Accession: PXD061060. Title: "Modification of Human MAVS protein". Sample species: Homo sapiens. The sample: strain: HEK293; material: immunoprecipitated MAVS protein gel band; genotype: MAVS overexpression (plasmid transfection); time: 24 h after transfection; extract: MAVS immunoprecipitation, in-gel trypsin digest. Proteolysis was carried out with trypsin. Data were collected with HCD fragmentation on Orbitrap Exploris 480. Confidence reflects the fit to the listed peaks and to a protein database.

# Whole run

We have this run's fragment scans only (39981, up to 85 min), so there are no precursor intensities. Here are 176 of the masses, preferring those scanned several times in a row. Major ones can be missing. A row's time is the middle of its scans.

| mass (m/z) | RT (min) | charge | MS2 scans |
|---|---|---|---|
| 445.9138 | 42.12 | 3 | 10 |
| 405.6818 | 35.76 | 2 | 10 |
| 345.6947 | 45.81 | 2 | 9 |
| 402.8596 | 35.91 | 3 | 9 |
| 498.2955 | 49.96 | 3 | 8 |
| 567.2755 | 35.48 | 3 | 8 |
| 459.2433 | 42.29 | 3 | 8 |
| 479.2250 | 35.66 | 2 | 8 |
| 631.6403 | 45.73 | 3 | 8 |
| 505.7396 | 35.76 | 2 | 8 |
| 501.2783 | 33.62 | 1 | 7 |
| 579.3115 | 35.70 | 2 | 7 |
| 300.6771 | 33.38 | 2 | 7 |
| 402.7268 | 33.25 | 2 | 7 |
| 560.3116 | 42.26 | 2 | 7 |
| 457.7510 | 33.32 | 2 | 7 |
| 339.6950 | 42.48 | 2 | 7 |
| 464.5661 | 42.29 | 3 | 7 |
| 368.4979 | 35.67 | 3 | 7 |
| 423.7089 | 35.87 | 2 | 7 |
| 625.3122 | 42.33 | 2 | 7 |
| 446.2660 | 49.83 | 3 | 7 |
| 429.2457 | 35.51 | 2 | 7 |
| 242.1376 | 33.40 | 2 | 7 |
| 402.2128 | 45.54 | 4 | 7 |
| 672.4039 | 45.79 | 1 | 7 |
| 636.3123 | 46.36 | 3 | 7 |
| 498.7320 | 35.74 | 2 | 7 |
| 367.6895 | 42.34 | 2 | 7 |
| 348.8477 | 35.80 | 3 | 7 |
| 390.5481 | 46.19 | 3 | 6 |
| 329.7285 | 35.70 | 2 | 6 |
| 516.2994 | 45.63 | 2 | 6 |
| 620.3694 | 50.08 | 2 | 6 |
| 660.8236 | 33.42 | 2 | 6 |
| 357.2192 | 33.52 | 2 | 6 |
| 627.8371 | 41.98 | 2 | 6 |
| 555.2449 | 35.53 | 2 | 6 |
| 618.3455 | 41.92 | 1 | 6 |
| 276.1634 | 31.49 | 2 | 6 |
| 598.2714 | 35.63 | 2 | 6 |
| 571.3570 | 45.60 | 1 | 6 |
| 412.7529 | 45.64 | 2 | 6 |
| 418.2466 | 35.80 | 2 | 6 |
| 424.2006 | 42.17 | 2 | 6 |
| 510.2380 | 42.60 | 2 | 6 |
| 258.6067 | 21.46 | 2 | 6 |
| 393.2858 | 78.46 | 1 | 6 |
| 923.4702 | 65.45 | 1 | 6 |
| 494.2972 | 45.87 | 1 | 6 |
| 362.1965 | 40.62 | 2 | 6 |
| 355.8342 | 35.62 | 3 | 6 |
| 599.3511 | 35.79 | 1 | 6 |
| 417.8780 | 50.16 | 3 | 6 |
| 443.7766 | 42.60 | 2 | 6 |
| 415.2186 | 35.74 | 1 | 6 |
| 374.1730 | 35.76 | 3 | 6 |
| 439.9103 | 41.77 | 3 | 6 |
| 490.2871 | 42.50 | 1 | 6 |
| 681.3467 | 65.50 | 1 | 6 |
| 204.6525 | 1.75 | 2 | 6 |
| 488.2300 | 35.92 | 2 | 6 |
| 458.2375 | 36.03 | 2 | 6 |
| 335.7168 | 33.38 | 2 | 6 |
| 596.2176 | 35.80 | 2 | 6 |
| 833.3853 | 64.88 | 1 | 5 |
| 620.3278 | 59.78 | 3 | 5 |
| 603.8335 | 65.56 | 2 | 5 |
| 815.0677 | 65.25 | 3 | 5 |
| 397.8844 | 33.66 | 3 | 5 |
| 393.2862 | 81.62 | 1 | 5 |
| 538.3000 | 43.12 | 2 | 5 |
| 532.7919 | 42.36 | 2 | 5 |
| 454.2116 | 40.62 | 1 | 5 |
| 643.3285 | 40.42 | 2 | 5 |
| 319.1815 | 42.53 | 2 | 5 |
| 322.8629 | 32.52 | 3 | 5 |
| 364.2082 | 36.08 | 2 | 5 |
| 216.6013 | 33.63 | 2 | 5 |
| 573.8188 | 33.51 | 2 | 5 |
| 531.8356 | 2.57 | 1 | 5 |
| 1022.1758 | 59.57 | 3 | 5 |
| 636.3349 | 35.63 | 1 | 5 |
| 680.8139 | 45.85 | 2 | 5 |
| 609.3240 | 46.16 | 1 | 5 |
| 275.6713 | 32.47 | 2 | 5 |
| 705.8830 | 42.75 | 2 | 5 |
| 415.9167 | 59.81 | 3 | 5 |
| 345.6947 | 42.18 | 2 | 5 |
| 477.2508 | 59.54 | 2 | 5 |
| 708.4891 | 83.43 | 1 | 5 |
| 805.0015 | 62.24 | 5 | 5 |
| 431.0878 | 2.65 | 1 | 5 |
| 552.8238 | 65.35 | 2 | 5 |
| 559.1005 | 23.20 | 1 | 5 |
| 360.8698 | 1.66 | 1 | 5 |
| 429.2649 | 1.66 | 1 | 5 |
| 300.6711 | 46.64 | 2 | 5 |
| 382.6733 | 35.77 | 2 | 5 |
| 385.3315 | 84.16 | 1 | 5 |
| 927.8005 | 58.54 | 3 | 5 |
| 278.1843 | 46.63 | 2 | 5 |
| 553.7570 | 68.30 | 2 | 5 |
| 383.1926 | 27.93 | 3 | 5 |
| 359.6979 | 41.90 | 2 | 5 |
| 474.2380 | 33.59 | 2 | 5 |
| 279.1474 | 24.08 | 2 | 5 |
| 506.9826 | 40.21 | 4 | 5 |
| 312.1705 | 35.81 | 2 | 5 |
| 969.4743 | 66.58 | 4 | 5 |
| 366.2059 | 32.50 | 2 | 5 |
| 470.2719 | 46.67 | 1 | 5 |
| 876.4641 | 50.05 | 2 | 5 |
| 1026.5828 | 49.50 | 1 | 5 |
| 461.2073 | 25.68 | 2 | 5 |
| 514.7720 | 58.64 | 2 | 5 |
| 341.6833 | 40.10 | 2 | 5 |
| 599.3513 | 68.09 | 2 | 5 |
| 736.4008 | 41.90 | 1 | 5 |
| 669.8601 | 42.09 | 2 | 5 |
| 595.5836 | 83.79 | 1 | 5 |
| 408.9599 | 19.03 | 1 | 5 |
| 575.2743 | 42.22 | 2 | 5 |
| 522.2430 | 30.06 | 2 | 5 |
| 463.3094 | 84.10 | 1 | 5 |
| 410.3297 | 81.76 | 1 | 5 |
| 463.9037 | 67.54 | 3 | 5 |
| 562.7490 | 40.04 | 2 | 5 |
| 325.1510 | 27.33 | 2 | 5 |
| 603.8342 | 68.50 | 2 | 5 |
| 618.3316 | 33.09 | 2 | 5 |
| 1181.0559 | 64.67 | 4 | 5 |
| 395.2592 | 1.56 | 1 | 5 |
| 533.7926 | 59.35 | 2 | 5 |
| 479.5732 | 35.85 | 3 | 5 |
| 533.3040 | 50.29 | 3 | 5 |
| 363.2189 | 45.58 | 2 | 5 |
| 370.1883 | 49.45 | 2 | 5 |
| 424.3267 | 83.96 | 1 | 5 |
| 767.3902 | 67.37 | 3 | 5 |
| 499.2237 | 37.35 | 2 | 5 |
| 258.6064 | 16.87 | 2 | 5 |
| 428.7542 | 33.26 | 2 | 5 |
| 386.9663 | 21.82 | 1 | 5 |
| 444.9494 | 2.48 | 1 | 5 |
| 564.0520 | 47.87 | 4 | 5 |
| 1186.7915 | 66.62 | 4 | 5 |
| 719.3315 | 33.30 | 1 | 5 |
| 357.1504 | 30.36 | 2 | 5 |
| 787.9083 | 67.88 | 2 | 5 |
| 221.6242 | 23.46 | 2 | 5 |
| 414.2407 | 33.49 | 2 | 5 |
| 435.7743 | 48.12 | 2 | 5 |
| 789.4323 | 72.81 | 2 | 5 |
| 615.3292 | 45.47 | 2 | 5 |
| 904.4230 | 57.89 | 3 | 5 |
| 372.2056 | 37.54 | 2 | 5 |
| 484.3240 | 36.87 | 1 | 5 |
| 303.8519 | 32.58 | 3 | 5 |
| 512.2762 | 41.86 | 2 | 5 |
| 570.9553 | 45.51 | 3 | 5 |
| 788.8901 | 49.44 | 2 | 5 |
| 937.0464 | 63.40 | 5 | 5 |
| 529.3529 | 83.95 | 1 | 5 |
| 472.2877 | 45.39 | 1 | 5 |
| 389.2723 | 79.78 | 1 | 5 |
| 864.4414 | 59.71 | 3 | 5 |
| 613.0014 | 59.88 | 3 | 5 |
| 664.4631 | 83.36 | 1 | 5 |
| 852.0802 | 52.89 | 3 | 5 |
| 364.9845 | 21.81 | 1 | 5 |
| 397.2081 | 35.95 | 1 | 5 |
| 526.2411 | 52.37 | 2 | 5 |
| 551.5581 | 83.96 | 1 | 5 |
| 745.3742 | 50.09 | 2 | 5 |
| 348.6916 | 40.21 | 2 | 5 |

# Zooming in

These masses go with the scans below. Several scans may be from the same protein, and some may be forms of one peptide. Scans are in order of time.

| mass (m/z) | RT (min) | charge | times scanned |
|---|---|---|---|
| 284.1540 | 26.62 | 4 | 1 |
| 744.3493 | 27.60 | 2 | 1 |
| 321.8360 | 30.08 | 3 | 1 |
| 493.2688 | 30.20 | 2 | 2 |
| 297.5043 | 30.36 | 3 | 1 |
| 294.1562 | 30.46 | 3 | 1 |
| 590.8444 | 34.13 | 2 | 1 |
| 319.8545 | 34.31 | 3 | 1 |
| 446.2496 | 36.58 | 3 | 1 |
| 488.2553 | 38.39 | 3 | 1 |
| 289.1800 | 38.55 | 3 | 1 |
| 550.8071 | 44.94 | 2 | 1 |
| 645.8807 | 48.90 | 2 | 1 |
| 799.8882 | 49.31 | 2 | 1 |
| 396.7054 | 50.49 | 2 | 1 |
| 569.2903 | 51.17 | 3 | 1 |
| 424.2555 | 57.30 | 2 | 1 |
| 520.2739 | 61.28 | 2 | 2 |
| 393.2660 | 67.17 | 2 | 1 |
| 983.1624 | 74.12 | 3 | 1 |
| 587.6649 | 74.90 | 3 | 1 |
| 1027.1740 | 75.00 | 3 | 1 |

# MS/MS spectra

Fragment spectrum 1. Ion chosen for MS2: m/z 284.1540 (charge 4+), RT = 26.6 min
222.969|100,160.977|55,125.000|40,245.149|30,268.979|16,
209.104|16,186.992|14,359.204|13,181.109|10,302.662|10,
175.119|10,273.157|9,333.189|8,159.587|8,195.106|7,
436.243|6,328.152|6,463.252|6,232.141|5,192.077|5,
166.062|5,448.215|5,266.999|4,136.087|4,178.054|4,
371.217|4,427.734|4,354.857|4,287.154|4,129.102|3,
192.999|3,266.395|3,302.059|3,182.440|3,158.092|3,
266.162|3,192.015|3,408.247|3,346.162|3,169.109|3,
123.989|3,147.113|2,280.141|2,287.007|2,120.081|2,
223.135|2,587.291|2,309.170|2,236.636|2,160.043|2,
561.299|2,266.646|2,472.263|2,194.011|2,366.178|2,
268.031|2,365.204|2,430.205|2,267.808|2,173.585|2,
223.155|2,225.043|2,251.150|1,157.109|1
Marked peaks: y1 (175.12) | y4++ (245.15) | y5++ (302.66) | y6++ (359.20) | y7++ (427.73) | y8++ (463.25) | y8+++ (309.17) | y9+++ (354.86) | y9++++ (266.40) | b2 (209.10) | b3 (280.14) | y1-H2O (157.11) | y1-NH3 (158.09) | y3-NH3 (371.22) | y4-NH3 (472.26) | y4-NH3++ (236.64) | y5-NH3 (587.29) | a2 (181.11) | HAH internal (346.16) | HLD internal (366.18) | DTGR internal (430.21) | y9++++ iso1 (266.65)
Rank 1: AHAHLDTGRR (99%)
Protein: Neutral alpha-glucosidase AB (GANAB, Q14697)

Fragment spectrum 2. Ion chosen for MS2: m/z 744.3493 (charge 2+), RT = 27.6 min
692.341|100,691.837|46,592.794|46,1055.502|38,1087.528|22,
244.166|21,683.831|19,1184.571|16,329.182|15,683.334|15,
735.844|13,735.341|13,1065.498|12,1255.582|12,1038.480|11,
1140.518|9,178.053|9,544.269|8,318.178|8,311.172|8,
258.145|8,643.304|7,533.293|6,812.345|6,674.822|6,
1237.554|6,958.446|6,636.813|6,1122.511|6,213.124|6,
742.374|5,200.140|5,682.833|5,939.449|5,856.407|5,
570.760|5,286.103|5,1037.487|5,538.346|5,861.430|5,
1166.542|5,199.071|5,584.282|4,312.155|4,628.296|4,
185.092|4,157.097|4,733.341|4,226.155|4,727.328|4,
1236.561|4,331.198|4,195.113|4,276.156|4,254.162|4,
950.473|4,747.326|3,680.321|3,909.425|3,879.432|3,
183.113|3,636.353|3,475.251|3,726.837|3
Marked peaks: y2 (276.16) | y4 (475.25) | y6 (733.34) | y7 (861.43) | y9 (1087.53) | y9++ (544.27) | y10 (1184.57) | y10++ (592.79) | y2-H2O (258.15) | y10-NH3++ (584.28) | b2-H2O (199.07) | b3-H2O (286.10) | parent-H2O++ (735.34) | parent-NH3++ (735.84)
Rank 1: ESSPPEKEEAQEK (99%)
Protein: DnaJ homolog subfamily C member 16 (DNAJC16, Q9Y2G8)

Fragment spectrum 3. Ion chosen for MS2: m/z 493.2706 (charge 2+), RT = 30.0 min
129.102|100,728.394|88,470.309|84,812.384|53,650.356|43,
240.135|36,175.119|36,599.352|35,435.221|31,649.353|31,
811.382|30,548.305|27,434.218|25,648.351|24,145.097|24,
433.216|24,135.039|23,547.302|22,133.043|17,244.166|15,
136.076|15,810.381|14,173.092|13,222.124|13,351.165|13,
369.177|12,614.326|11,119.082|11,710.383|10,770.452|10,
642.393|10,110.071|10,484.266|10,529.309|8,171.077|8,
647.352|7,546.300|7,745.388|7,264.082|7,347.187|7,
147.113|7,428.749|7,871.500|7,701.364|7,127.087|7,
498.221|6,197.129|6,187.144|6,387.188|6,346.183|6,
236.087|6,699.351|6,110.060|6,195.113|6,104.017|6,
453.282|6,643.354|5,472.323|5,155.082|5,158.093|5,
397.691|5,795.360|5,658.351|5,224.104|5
Marked peaks: y1 (175.12) | y4 (470.31) | y5 (599.35) | y6 (728.39) | y7++ (428.75) | b3 (387.19) | y1-NH3 (158.09) | y4-NH3 (453.28) | y6-H2O (710.38) | b2-H2O (240.14) | b3-H2O (369.18) | b4-H2O (498.22) | parent-H2O++ (484.27)
Rank 1: EKEEPVVR (99%)
Protein: Serine/threonine-protein kinase PLK1 (PLK1, P53350)

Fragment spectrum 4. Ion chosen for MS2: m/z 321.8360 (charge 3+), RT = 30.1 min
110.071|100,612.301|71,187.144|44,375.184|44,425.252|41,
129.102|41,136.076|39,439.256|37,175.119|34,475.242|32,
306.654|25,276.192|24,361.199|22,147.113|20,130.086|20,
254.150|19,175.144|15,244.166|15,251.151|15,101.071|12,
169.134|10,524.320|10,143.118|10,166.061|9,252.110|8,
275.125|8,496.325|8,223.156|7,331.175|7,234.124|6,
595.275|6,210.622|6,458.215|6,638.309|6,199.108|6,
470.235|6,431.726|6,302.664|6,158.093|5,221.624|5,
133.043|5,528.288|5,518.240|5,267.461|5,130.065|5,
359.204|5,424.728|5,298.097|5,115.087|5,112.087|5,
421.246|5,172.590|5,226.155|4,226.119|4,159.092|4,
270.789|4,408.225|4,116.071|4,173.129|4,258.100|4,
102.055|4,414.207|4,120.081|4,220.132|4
Marked peaks: y1 (175.12) | y2 (361.20) | y3 (475.24) | y4 (612.30) | y4++ (306.65) | y5++ (375.18) | y6++ (431.73) | y1-NH3 (158.09) | y2-NH3++ (172.59) | y3-NH3 (458.22) | y4-NH3 (595.28) | a2 (187.14) | LH-CO internal (223.16) | LH internal (251.15) | HN internal (252.11) | HH internal (275.13) | immonium H (110.07) | immonium R-NH3 (112.09) | immonium W (159.09)
Rank 1: TLHHNWR (99%)
Protein: Exportin-6 (XPO6, Q96QU8)

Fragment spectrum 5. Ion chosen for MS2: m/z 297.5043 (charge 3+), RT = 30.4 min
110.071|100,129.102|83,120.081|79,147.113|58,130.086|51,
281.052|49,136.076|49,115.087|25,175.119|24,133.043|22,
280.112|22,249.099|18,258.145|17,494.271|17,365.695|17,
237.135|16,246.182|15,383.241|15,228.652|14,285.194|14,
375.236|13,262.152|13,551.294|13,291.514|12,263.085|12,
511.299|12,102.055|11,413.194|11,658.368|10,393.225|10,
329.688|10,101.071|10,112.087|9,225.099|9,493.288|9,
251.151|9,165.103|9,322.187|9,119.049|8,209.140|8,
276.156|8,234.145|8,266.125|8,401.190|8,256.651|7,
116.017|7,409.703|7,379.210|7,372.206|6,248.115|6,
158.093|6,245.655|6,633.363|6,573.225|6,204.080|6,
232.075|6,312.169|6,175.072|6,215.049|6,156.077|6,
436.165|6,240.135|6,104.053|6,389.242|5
Marked peaks: y1 (175.12) | y2 (262.15) | y3 (375.24) | y4++ (256.65) | b2 (251.15) | b4 (379.21) | y1-NH3 (158.09) | y6-NH3++ (312.17) | immonium H (110.07) | immonium R-NH3 (112.09)
Rank 1: HLGAHLSR (95%)
Protein: Arf-GAP with GTPase, ANK repeat and PH domain-containing protein 3 (AGAP3, Q96P47)

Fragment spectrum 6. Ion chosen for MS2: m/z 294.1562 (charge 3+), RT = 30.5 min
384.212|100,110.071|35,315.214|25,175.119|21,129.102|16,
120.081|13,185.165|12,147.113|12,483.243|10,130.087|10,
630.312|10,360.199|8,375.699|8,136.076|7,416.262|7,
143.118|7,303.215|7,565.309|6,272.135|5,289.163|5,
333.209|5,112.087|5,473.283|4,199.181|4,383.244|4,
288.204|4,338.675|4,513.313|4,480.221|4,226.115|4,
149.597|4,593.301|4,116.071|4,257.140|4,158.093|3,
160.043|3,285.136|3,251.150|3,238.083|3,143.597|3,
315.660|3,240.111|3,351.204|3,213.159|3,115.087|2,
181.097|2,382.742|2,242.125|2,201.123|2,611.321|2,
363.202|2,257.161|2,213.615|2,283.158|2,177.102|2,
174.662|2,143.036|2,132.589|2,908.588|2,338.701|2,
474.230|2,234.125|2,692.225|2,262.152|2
Marked peaks: y1 (175.12) | y2 (289.16) | y3++ (213.62) | y4 (483.24) | y4++ (242.13) | y5 (630.31) | y5++ (315.66) | b2 (251.15) | y1-NH3 (158.09) | y2-NH3 (272.14) | immonium H (110.07) | immonium R-NH3 (112.09) | immonium F (120.08)
Rank 1: LHFGHNR (98%)
Protein: Electrogenic aspartate/glutamate antiporter SLC25A12, mitochondrial (SLC25A12, O75746)

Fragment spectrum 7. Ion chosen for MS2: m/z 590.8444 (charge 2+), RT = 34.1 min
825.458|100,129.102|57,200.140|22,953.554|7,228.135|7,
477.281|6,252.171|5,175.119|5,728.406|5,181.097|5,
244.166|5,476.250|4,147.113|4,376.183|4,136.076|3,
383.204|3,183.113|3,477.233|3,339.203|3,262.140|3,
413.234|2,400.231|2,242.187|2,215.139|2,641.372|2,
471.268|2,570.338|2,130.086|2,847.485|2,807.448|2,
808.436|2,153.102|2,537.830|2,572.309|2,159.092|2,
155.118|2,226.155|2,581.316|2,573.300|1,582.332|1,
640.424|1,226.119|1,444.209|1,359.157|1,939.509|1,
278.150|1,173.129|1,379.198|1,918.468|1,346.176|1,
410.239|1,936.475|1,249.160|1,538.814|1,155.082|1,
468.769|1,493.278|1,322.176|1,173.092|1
Marked peaks: y1 (175.12) | y3 (400.23) | y4 (471.27) | y5 (570.34) | y6 (641.37) | y7 (728.41) | y8 (825.46) | y8++ (413.23) | y9 (953.55) | y9++ (477.28) | b2 (228.14) | y3-NH3 (383.20) | y8-H2O (807.45) | y8-NH3 (808.44) | y9-NH3++ (468.77) | b3-NH3 (339.20) | a2 (200.14) | parent-NH3++ (582.33) | PQ internal (226.12) | KP internal (226.16) | LK internal (242.19)
Rank 1: NLKPSAVAPQR (99%)
Protein: Exportin-6 (XPO6, Q96QU8)

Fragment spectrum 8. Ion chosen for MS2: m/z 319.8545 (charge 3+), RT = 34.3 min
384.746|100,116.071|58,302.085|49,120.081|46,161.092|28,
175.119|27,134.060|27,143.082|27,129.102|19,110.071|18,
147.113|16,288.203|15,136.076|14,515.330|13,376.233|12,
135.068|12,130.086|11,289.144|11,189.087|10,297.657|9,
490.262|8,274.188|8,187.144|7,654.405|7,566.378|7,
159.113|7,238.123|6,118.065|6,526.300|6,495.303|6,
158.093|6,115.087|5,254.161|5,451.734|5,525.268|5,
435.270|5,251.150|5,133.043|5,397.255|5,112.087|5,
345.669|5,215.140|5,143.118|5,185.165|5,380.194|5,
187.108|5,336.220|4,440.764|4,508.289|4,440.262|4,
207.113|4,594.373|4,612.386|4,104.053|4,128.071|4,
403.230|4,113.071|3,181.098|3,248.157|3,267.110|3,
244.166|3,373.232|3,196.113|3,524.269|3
Marked peaks: -
Rank 1: no reliable match

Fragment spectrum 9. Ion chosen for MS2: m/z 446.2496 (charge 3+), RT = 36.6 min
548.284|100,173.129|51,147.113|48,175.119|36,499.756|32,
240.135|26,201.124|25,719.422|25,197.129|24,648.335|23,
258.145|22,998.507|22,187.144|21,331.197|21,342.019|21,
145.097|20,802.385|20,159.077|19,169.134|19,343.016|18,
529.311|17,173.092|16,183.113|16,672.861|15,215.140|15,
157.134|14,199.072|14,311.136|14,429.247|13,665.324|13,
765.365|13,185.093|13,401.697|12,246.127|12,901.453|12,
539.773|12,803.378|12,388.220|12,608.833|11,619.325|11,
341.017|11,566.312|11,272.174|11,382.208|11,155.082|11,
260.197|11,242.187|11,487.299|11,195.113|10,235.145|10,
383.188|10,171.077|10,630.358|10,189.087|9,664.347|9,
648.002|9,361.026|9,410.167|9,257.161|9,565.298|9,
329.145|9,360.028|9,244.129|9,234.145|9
Marked peaks: y1 (147.11) | y2 (234.15) | y3 (331.20) | y4 (388.22) | y6 (665.32) | y7 (802.39) | y7++ (401.70) | y8 (901.45) | y9 (998.51) | y9++ (499.76) | y10++ (548.28) | b2 (242.19) | y10-NH3++ (539.77)
Rank 1: LKPPVHYNGPSK (99%)
Protein: Double-stranded RNA-specific adenosine deaminase (ADAR, P55265)

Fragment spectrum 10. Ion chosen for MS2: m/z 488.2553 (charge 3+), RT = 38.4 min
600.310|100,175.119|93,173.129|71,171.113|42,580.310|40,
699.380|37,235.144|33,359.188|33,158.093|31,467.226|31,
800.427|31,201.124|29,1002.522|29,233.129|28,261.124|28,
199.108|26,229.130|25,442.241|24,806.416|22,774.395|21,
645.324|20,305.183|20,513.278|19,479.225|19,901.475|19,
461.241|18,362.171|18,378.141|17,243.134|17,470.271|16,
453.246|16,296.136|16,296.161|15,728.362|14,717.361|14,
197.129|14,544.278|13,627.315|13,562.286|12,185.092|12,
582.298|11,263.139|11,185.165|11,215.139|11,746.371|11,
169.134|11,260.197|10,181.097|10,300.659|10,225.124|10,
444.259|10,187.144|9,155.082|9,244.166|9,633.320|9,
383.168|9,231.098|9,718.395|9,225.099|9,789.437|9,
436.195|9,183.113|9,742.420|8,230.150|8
Marked peaks: y3 (305.18) | y4 (442.24) | y5 (513.28) | y6 (600.31) | y6++ (300.66) | y7 (699.38) | y8 (800.43) | y9 (901.48) | y10 (1002.52) | b2 (199.11) | b3 (362.17) | b4 (461.24) | b5 (562.29) | y2-NH3 (201.12) | y6-H2O (582.30) | b2-H2O (181.10) | b5-H2O (544.28) | b6-H2O (645.32) | b7-H2O (746.37) | a2 (171.11) | SAH internal (296.14) | SAHS internal (383.17)
Rank 1: TPYVTTTVSAHSAK (99%)
Protein: Gamma-tubulin complex component 2 (TUBGCP2, Q9BSJ2)

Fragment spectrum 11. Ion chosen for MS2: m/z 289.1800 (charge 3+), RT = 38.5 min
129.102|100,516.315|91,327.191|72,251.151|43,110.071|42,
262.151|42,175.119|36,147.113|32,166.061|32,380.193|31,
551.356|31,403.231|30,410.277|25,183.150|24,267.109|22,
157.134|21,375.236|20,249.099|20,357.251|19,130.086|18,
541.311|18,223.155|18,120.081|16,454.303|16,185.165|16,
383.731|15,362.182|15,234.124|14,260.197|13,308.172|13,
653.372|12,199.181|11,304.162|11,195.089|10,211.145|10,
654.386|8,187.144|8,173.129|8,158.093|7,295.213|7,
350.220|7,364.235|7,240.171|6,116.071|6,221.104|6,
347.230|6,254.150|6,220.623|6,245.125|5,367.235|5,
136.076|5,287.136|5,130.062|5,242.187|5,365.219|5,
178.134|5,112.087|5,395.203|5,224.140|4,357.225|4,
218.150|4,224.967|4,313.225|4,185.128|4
Marked peaks: y1 (175.12) | y2 (304.16) | y3 (403.23) | y4 (516.32) | y5 (653.37) | y5++ (327.19) | y6++ (383.73) | b3 (350.22) | y1-NH3 (158.09) | y2-NH3 (287.14) | a2 (185.17) | IHL internal (364.24) | immonium H (110.07) | immonium R-NH3 (112.09)
Rank 1: VIHLVER (99%)
Protein: Large proline-rich protein BAG6 (BAG6, P46379)

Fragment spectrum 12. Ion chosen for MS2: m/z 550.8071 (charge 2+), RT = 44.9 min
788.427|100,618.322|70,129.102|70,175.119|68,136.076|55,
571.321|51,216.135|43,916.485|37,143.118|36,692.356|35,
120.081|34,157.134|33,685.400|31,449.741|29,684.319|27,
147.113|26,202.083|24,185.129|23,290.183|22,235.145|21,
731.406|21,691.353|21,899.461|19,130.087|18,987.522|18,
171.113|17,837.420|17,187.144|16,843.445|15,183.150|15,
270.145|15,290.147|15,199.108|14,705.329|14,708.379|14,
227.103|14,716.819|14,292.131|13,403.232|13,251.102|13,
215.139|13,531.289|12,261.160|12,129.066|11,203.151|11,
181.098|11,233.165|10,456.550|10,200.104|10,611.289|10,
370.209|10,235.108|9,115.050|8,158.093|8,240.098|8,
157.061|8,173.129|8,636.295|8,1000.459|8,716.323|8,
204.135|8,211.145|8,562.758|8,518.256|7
Marked peaks: y1 (175.12) | y2 (290.15) | y3 (403.23) | y4 (531.29) | y5 (618.32) | y6 (731.41) | y7 (788.43) | y8 (916.49) | y9 (987.52) | b2 (185.13) | b4 (370.21) | y1-NH3 (158.09) | y8-NH3 (899.46) | y8-H2O++ (449.74) | a2 (157.13)
Rank 1: LAQGISQLDR (99%)
Protein: Conserved oligomeric Golgi complex subunit 5 (COG5, Q9UP83)

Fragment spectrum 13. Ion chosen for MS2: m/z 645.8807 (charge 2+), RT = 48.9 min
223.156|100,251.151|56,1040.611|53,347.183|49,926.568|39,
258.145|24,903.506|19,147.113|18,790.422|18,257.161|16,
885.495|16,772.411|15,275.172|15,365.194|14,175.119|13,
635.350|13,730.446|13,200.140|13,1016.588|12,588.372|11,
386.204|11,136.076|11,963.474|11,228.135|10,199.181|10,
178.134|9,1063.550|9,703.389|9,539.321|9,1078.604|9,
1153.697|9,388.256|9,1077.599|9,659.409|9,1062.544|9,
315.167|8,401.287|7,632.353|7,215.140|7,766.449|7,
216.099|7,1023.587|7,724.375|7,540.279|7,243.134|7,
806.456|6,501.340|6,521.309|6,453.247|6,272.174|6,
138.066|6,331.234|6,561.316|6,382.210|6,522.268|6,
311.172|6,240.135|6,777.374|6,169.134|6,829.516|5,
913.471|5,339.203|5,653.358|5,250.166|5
Marked peaks: y1 (147.11) | y2 (275.17) | y3 (388.26) | y4 (501.34) | y5 (588.37) | y6 (659.41) | y7 (730.45) | y8 (829.52) | y9 (926.57) | y10 (1040.61) | y11 (1153.70) | b2 (251.15) | b3 (365.19) | b5 (561.32) | b6 (632.35) | b7 (703.39) | b8 (790.42) | b9 (903.51) | b10 (1016.59) | y2-H2O (257.16) | y2-NH3 (258.15) | y10-NH3 (1023.59) | b3-H2O (347.18) | b8-H2O (772.41) | b9-H2O (885.50) | a2 (223.16) | IN-CO internal (200.14) | IN internal (228.14) | NPV internal (311.17) | PVAA internal (339.20) | NPVA internal (382.21) | PVAASL internal (539.32)
Rank 1: HINPVAASLIQK (99%)
Protein: Serine/threonine-protein kinase PLK1 (PLK1, P53350)

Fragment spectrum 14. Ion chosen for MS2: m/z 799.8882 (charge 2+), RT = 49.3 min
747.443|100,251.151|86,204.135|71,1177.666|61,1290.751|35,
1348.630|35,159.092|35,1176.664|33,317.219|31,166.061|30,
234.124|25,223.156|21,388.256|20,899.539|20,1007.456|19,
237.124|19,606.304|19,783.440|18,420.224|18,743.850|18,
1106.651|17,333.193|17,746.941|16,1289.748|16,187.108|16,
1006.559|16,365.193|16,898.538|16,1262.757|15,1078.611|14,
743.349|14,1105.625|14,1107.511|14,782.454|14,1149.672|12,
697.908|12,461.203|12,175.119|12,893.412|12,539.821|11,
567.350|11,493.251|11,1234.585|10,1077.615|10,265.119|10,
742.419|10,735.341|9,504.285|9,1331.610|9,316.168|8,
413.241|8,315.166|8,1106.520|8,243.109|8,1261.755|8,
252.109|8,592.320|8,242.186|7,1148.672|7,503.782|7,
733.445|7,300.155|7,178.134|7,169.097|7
Marked peaks: y2 (333.19) | y3 (420.22) | y4 (606.30) | y5 (735.34) | y7 (893.41) | y8 (1007.46) | y9 (1106.52) | y10 (1234.59) | y11 (1348.63) | y12++ (743.35) | b2 (251.15) | b3 (365.19) | b4 (493.25) | b5 (592.32) | y2-NH3 (316.17) | y11-NH3 (1331.61) | a2 (223.16) | immonium W (159.09) | y12++ iso1 (743.85)
Rank 1: LHNQVNGTEWSWK (99%)
Protein: Exportin-1 (XPO1, O14980)

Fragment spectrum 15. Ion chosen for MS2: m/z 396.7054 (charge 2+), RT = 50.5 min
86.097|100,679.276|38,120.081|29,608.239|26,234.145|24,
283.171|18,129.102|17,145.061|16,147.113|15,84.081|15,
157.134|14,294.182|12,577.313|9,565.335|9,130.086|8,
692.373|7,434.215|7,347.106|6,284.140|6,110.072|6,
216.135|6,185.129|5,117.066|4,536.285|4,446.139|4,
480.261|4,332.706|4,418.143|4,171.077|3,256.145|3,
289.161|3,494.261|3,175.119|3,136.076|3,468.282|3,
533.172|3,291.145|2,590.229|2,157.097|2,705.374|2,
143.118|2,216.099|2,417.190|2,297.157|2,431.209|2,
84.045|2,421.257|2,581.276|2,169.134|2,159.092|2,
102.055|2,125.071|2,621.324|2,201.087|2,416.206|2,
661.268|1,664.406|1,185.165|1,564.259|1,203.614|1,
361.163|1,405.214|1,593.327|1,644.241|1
Marked peaks: y1 (147.11) | y2 (294.18) | y3 (480.26) | y4 (577.31) | y4++ (289.16) | y6 (705.37) | b2 (145.06) | b3 (216.10) | y1-H2O (129.10) | y1-NH3 (130.09) | a2 (117.07) | PWF internal (431.21) | immonium K-NH3 (84.08) | immonium F (120.08) | immonium W (159.09)
Rank 1: SGAPWFK (99%)
Protein: Nexilin (NEXN, Q0ZGT2)

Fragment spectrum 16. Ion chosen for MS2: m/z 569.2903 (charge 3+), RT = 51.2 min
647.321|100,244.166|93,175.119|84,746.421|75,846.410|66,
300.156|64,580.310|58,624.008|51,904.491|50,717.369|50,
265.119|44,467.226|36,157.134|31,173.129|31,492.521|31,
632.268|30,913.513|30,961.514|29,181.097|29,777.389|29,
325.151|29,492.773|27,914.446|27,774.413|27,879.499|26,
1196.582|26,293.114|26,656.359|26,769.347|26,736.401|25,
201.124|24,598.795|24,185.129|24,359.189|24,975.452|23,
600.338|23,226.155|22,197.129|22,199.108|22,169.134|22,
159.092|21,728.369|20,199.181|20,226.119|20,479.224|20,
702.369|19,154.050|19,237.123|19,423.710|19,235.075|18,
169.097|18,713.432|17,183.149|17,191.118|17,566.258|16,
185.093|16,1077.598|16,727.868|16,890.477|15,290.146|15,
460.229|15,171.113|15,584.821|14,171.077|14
Marked peaks: y1 (175.12) | y6 (702.37) | y8 (914.45) | y11 (1196.58) | y11++ (598.80) | y12++ (647.32) | b2 (185.13) | b3 (300.16) | b8-H2O (774.41) | a2 (157.13)
Rank 1: IADLPPANPDHIGGYR (90%)
Protein: Electrogenic aspartate/glutamate antiporter SLC25A12, mitochondrial (SLC25A12, O75746)

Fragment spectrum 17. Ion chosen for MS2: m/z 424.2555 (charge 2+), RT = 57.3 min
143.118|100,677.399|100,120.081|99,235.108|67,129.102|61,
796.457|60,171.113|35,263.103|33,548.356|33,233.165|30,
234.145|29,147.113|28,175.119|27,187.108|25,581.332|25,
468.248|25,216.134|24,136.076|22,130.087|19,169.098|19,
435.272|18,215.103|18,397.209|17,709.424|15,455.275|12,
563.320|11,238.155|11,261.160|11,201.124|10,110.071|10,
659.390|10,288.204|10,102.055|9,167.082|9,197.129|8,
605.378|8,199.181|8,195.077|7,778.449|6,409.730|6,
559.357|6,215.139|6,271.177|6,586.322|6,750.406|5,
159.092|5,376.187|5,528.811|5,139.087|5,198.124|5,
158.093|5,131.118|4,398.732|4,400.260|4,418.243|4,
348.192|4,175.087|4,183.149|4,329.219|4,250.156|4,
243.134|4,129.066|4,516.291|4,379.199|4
Marked peaks: y1 (175.12) | y2 (288.20) | y3 (435.27) | y4 (548.36) | y5 (677.40) | b2 (171.11) | y1-NH3 (158.09) | y2-NH3 (271.18) | y3-NH3 (418.24) | y5-H2O (659.39) | a2 (143.12) | immonium E (102.06) | immonium F (120.08)
Rank 1: AVELFIR (98%)
Protein: Conserved oligomeric Golgi complex subunit 5 (COG5, Q9UP83) (or a close relative)

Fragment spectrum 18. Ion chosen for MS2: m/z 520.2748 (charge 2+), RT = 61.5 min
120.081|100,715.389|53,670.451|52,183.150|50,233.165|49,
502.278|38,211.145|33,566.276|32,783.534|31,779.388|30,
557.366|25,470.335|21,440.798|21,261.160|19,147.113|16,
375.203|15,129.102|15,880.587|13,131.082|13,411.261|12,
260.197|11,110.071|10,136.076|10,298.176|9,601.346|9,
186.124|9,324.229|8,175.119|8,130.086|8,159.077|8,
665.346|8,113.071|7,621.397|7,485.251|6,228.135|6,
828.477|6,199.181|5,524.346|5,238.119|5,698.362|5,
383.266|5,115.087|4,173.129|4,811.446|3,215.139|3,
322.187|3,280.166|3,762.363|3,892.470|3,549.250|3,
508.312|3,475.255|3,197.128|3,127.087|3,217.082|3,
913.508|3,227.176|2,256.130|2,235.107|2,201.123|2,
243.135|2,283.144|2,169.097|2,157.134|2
Marked peaks: y1 (175.12) | y2 (322.19) | y4 (566.28) | y5 (665.35) | y6 (779.39) | y7 (892.47) | b2 (261.16) | b3 (375.20) | y4-CH4SO (502.28) | y4-NH3 (549.25) | y5-CH4SO (601.35) | y6-CH4SO (715.39) | y6-NH3 (762.36) | y7-CH4SO (828.48) | a2 (233.17) | immonium F (120.08)
Rank 1: FLNVPM[Oxidation]FR (99%)
Protein: Exportin-1 (XPO1, O14980)

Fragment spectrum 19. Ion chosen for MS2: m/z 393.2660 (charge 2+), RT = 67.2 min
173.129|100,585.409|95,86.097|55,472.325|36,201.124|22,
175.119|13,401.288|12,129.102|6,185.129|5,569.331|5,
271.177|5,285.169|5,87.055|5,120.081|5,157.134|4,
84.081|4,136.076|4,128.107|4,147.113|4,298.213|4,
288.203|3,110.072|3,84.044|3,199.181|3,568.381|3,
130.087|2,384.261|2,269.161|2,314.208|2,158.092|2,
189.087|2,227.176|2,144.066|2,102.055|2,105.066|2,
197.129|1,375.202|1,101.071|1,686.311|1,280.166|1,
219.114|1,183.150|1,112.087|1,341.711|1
Marked peaks: y1 (175.12) | y2 (288.20) | y3 (401.29) | y4 (472.33) | b2 (227.18) | b3 (314.21) | y1-NH3 (158.09) | y2-NH3 (271.18) | a2 (199.18) | parent-H2O++ (384.26) | AIL internal (298.21) | immonium L/I (86.10) | immonium R-NH3 (112.09)
Rank 1: LLSAILR (50%)
Protein: Exportin-4 (XPO4, Q9C0E2) (or a close relative), if the peptide is right

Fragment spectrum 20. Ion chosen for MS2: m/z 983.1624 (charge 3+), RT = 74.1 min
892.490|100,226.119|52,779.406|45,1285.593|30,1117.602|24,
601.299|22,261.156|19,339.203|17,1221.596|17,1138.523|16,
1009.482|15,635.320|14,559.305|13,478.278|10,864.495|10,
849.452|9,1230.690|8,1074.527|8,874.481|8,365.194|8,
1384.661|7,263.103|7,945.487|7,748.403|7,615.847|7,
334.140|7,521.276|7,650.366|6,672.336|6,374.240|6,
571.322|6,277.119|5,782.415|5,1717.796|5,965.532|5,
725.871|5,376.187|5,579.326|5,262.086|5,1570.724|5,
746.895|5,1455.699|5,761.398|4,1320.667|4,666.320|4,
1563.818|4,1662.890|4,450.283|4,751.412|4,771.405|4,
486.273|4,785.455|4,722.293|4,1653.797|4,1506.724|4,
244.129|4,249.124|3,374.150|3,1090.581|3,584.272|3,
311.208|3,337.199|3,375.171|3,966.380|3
Marked peaks: y2 (261.16) | y3 (374.24) | y4 (521.28) | y5 (635.32) | y6 (748.40) | y7 (849.45) | y8 (1009.48) | y9 (1138.52) | y10 (1285.59) | y11 (1384.66) | y12 (1455.70) | y13 (1570.72) | y14 (1717.80) | b4 (365.19) | b5 (478.28) | b6 (579.33) | b7 (650.37) | b8 (779.41) | b9 (892.49) | b11 (1117.60) | b11++ (559.31) | b12 (1230.69) | b12++ (615.85) | b14++ (746.90) | b15 (1563.82) | b15++ (782.42) | b16 (1662.89) | y2-NH3 (244.13) | y5-CH4SO (571.32) | y7-CH4SO (785.46) | y8-CH4SO (945.49) | y9-CH4SO (1074.53) | y10-CH4SO (1221.60) | y11-CH4SO (1320.67) | y13-CH4SO (1506.72) | y14-CH4SO (1653.80) | b8-H2O (761.40) | b9-H2O (874.48) | b10-H2O++ (486.27) | a4 (337.20) | a5 (450.28) | a8 (751.41) | a9 (864.50) | PQ internal (226.12) | FE-CO internal (249.12) | C[Carbamidomethyl]T internal (262.09) | FD internal (263.10) | FE internal (277.12) | FDA internal (334.14) | IPQ internal (339.20) | C[Carbamidomethyl]TL internal (375.17) | IFD internal (376.19) | PQIFD internal (601.30) | PQIFDA internal (672.34)
Rank 1: LGGHITAEIPQIFDAVFEC[Carbamidomethyl]TLNM[Oxidation]INK (99%)
Protein: Exportin-1 (XPO1, O14980)

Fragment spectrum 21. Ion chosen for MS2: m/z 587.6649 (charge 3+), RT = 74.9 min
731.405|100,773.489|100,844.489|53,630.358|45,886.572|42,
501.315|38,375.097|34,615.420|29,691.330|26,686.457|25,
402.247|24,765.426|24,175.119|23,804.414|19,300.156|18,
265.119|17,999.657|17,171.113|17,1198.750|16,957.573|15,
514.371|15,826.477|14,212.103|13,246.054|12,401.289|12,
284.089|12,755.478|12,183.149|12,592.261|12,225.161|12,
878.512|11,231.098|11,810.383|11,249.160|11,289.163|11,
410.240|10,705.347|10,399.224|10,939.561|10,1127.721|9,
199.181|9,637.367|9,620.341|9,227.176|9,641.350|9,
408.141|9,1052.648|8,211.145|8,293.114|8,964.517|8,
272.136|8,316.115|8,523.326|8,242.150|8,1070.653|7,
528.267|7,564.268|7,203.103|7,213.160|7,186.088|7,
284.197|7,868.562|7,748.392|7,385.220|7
Marked peaks: y1 (175.12) | y2 (289.16) | y3 (402.25) | y4 (501.32) | y5 (630.36) | y6 (731.41) | y7 (844.49) | y8 (957.57) | y9 (1070.65) | b2 (293.11) | b3 (408.14) | b5 (592.26) | b6 (691.33) | b7 (804.41) | y2-NH3 (272.14) | y3-NH3 (385.22) | y7-H2O (826.48) | y8-H2O (939.56) | y9-H2O (1052.65) | a2 (265.12) | a5 (564.27) | LL-CO internal (199.18) | TE-CO internal (203.10) | LV internal (213.16) | LL internal (227.18) | TE internal (231.10) | ALV internal (284.20) | DAL internal (300.16) | EDA internal (316.12) | DALV internal (399.22)
Rank 1: YEDALVLLLTEVLNR (99%)
Protein: Exportin-6 (XPO6, Q96QU8)

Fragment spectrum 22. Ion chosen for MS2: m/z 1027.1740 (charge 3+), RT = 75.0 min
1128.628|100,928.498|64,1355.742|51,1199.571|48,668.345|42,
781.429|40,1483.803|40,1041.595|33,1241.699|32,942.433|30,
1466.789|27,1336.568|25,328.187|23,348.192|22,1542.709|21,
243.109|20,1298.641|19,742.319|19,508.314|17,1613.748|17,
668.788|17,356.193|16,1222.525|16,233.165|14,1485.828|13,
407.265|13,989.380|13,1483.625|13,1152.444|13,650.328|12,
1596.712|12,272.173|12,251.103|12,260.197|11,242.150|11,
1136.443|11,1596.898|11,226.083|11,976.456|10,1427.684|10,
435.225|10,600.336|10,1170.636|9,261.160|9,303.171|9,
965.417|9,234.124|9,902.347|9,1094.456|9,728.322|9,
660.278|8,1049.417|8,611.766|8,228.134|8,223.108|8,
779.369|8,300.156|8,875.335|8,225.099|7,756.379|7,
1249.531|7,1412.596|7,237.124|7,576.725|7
Marked peaks: y2 (260.20) | y3 (407.27) | y4 (508.31) | y5 (668.35) | y6 (781.43) | y7 (928.50) | y10 (1241.70) | y11 (1355.74) | y12 (1483.80) | y13 (1596.90) | b3 (348.19) | b4 (435.23) | b9 (965.42) | b10 (1094.46) | b11 (1222.53) | b11++ (611.77) | b12 (1336.57) | b12++ (668.79) | b13 (1483.63) | b13++ (742.32) | b14 (1596.71) | b17++ (976.46) | y5-H2O (650.33) | b12-NH3++ (660.28) | YS-CO internal (223.11) | NL internal (228.13) | FI-CO internal (233.17) | IQ internal (242.15) | QN internal (243.11) | YS internal (251.10) | FI internal (261.16) | IQN internal (356.19)
Rank 1: LAYSN[Deamidated]GKDDEQNFIQNLSLFLC[Carbamidomethyl]TFLK (90%)
Protein: Exportin-1 (XPO1, O14980)

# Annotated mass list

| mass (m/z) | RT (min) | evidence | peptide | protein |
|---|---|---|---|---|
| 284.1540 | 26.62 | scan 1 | AHAHLDTGRR | GANAB |
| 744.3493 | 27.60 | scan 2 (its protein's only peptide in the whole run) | ESSPPEKEEAQEK | DNAJC16 (rests on one peptide) |
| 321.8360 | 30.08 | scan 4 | TLHHNWR | XPO6 |
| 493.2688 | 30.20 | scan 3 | EKEEPVVR | PLK1 |
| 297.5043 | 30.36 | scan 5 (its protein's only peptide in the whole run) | HLGAHLSR | AGAP3 (rests on one peptide) |
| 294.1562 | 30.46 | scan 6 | LHFGHNR | SLC25A12 |
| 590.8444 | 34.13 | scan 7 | NLKPSAVAPQR | XPO6 |
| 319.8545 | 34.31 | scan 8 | not assigned | - |
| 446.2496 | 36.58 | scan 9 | LKPPVHYNGPSK | ADAR |
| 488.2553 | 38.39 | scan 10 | TPYVTTTVSAHSAK | TUBGCP2 |
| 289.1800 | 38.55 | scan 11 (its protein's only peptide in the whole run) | VIHLVER | BAG6 (rests on one peptide) |
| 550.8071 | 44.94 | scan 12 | LAQGISQLDR | COG5 |
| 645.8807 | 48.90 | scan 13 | HINPVAASLIQK | PLK1 |
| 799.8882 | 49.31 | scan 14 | LHNQVNGTEWSWK | XPO1 |
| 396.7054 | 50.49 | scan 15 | SGAPWFK | NEXN |
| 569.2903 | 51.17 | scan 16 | IADLPPANPDHIGGYR | SLC25A12 |
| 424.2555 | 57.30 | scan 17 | AVELFIR | COG5 (or a close relative) |
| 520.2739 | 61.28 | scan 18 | FLNVPM[Oxidation]FR | XPO1 |
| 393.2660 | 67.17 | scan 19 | LLSAILR (uncertain) | XPO4 (or a close relative), if the peptide is right |
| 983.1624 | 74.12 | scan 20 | LGGHITAEIPQIFDAVFEC[Carbamidomethyl]TLNM[Oxidation]INK | XPO1 |
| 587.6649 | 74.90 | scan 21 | YEDALVLLLTEVLNR | XPO6 |
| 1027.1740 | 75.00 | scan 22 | LAYSN[Deamidated]GKDDEQNFIQNLSLFLC[Carbamidomethyl]TFLK | XPO1 |

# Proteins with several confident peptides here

- Scans 3 and 13: 2 peptides of Serine/threonine-protein kinase PLK1 (PLK1, P53350). These scans cover residues 273-284 and 357-364 of its 603 residues.
- Scans 4, 7 and 21: 3 peptides of Exportin-6 (XPO6, Q96QU8). These scans cover residues 446-460, 764-774 and 945-951 of its 1125 residues.
- Scans 6 and 16: 2 peptides of Electrogenic aspartate/glutamate antiporter SLC25A12, mitochondrial (SLC25A12, O75746). These scans cover residues 135-141 and 625-640 of its 678 residues.
- Scans 12 and 17: 2 peptides of Conserved oligomeric Golgi complex subunit 5 (COG5, Q9UP83). These scans cover residues 95-104 and 700-706 of its 860 residues. 1 of the peptides could also come from a close relative.
- Scans 14, 18, 20 and 22: 4 peptides of Exportin-1 (XPO1, O14980). These scans cover residues 254-261, 306-331, 480-492 and 811-836 of its 1071 residues.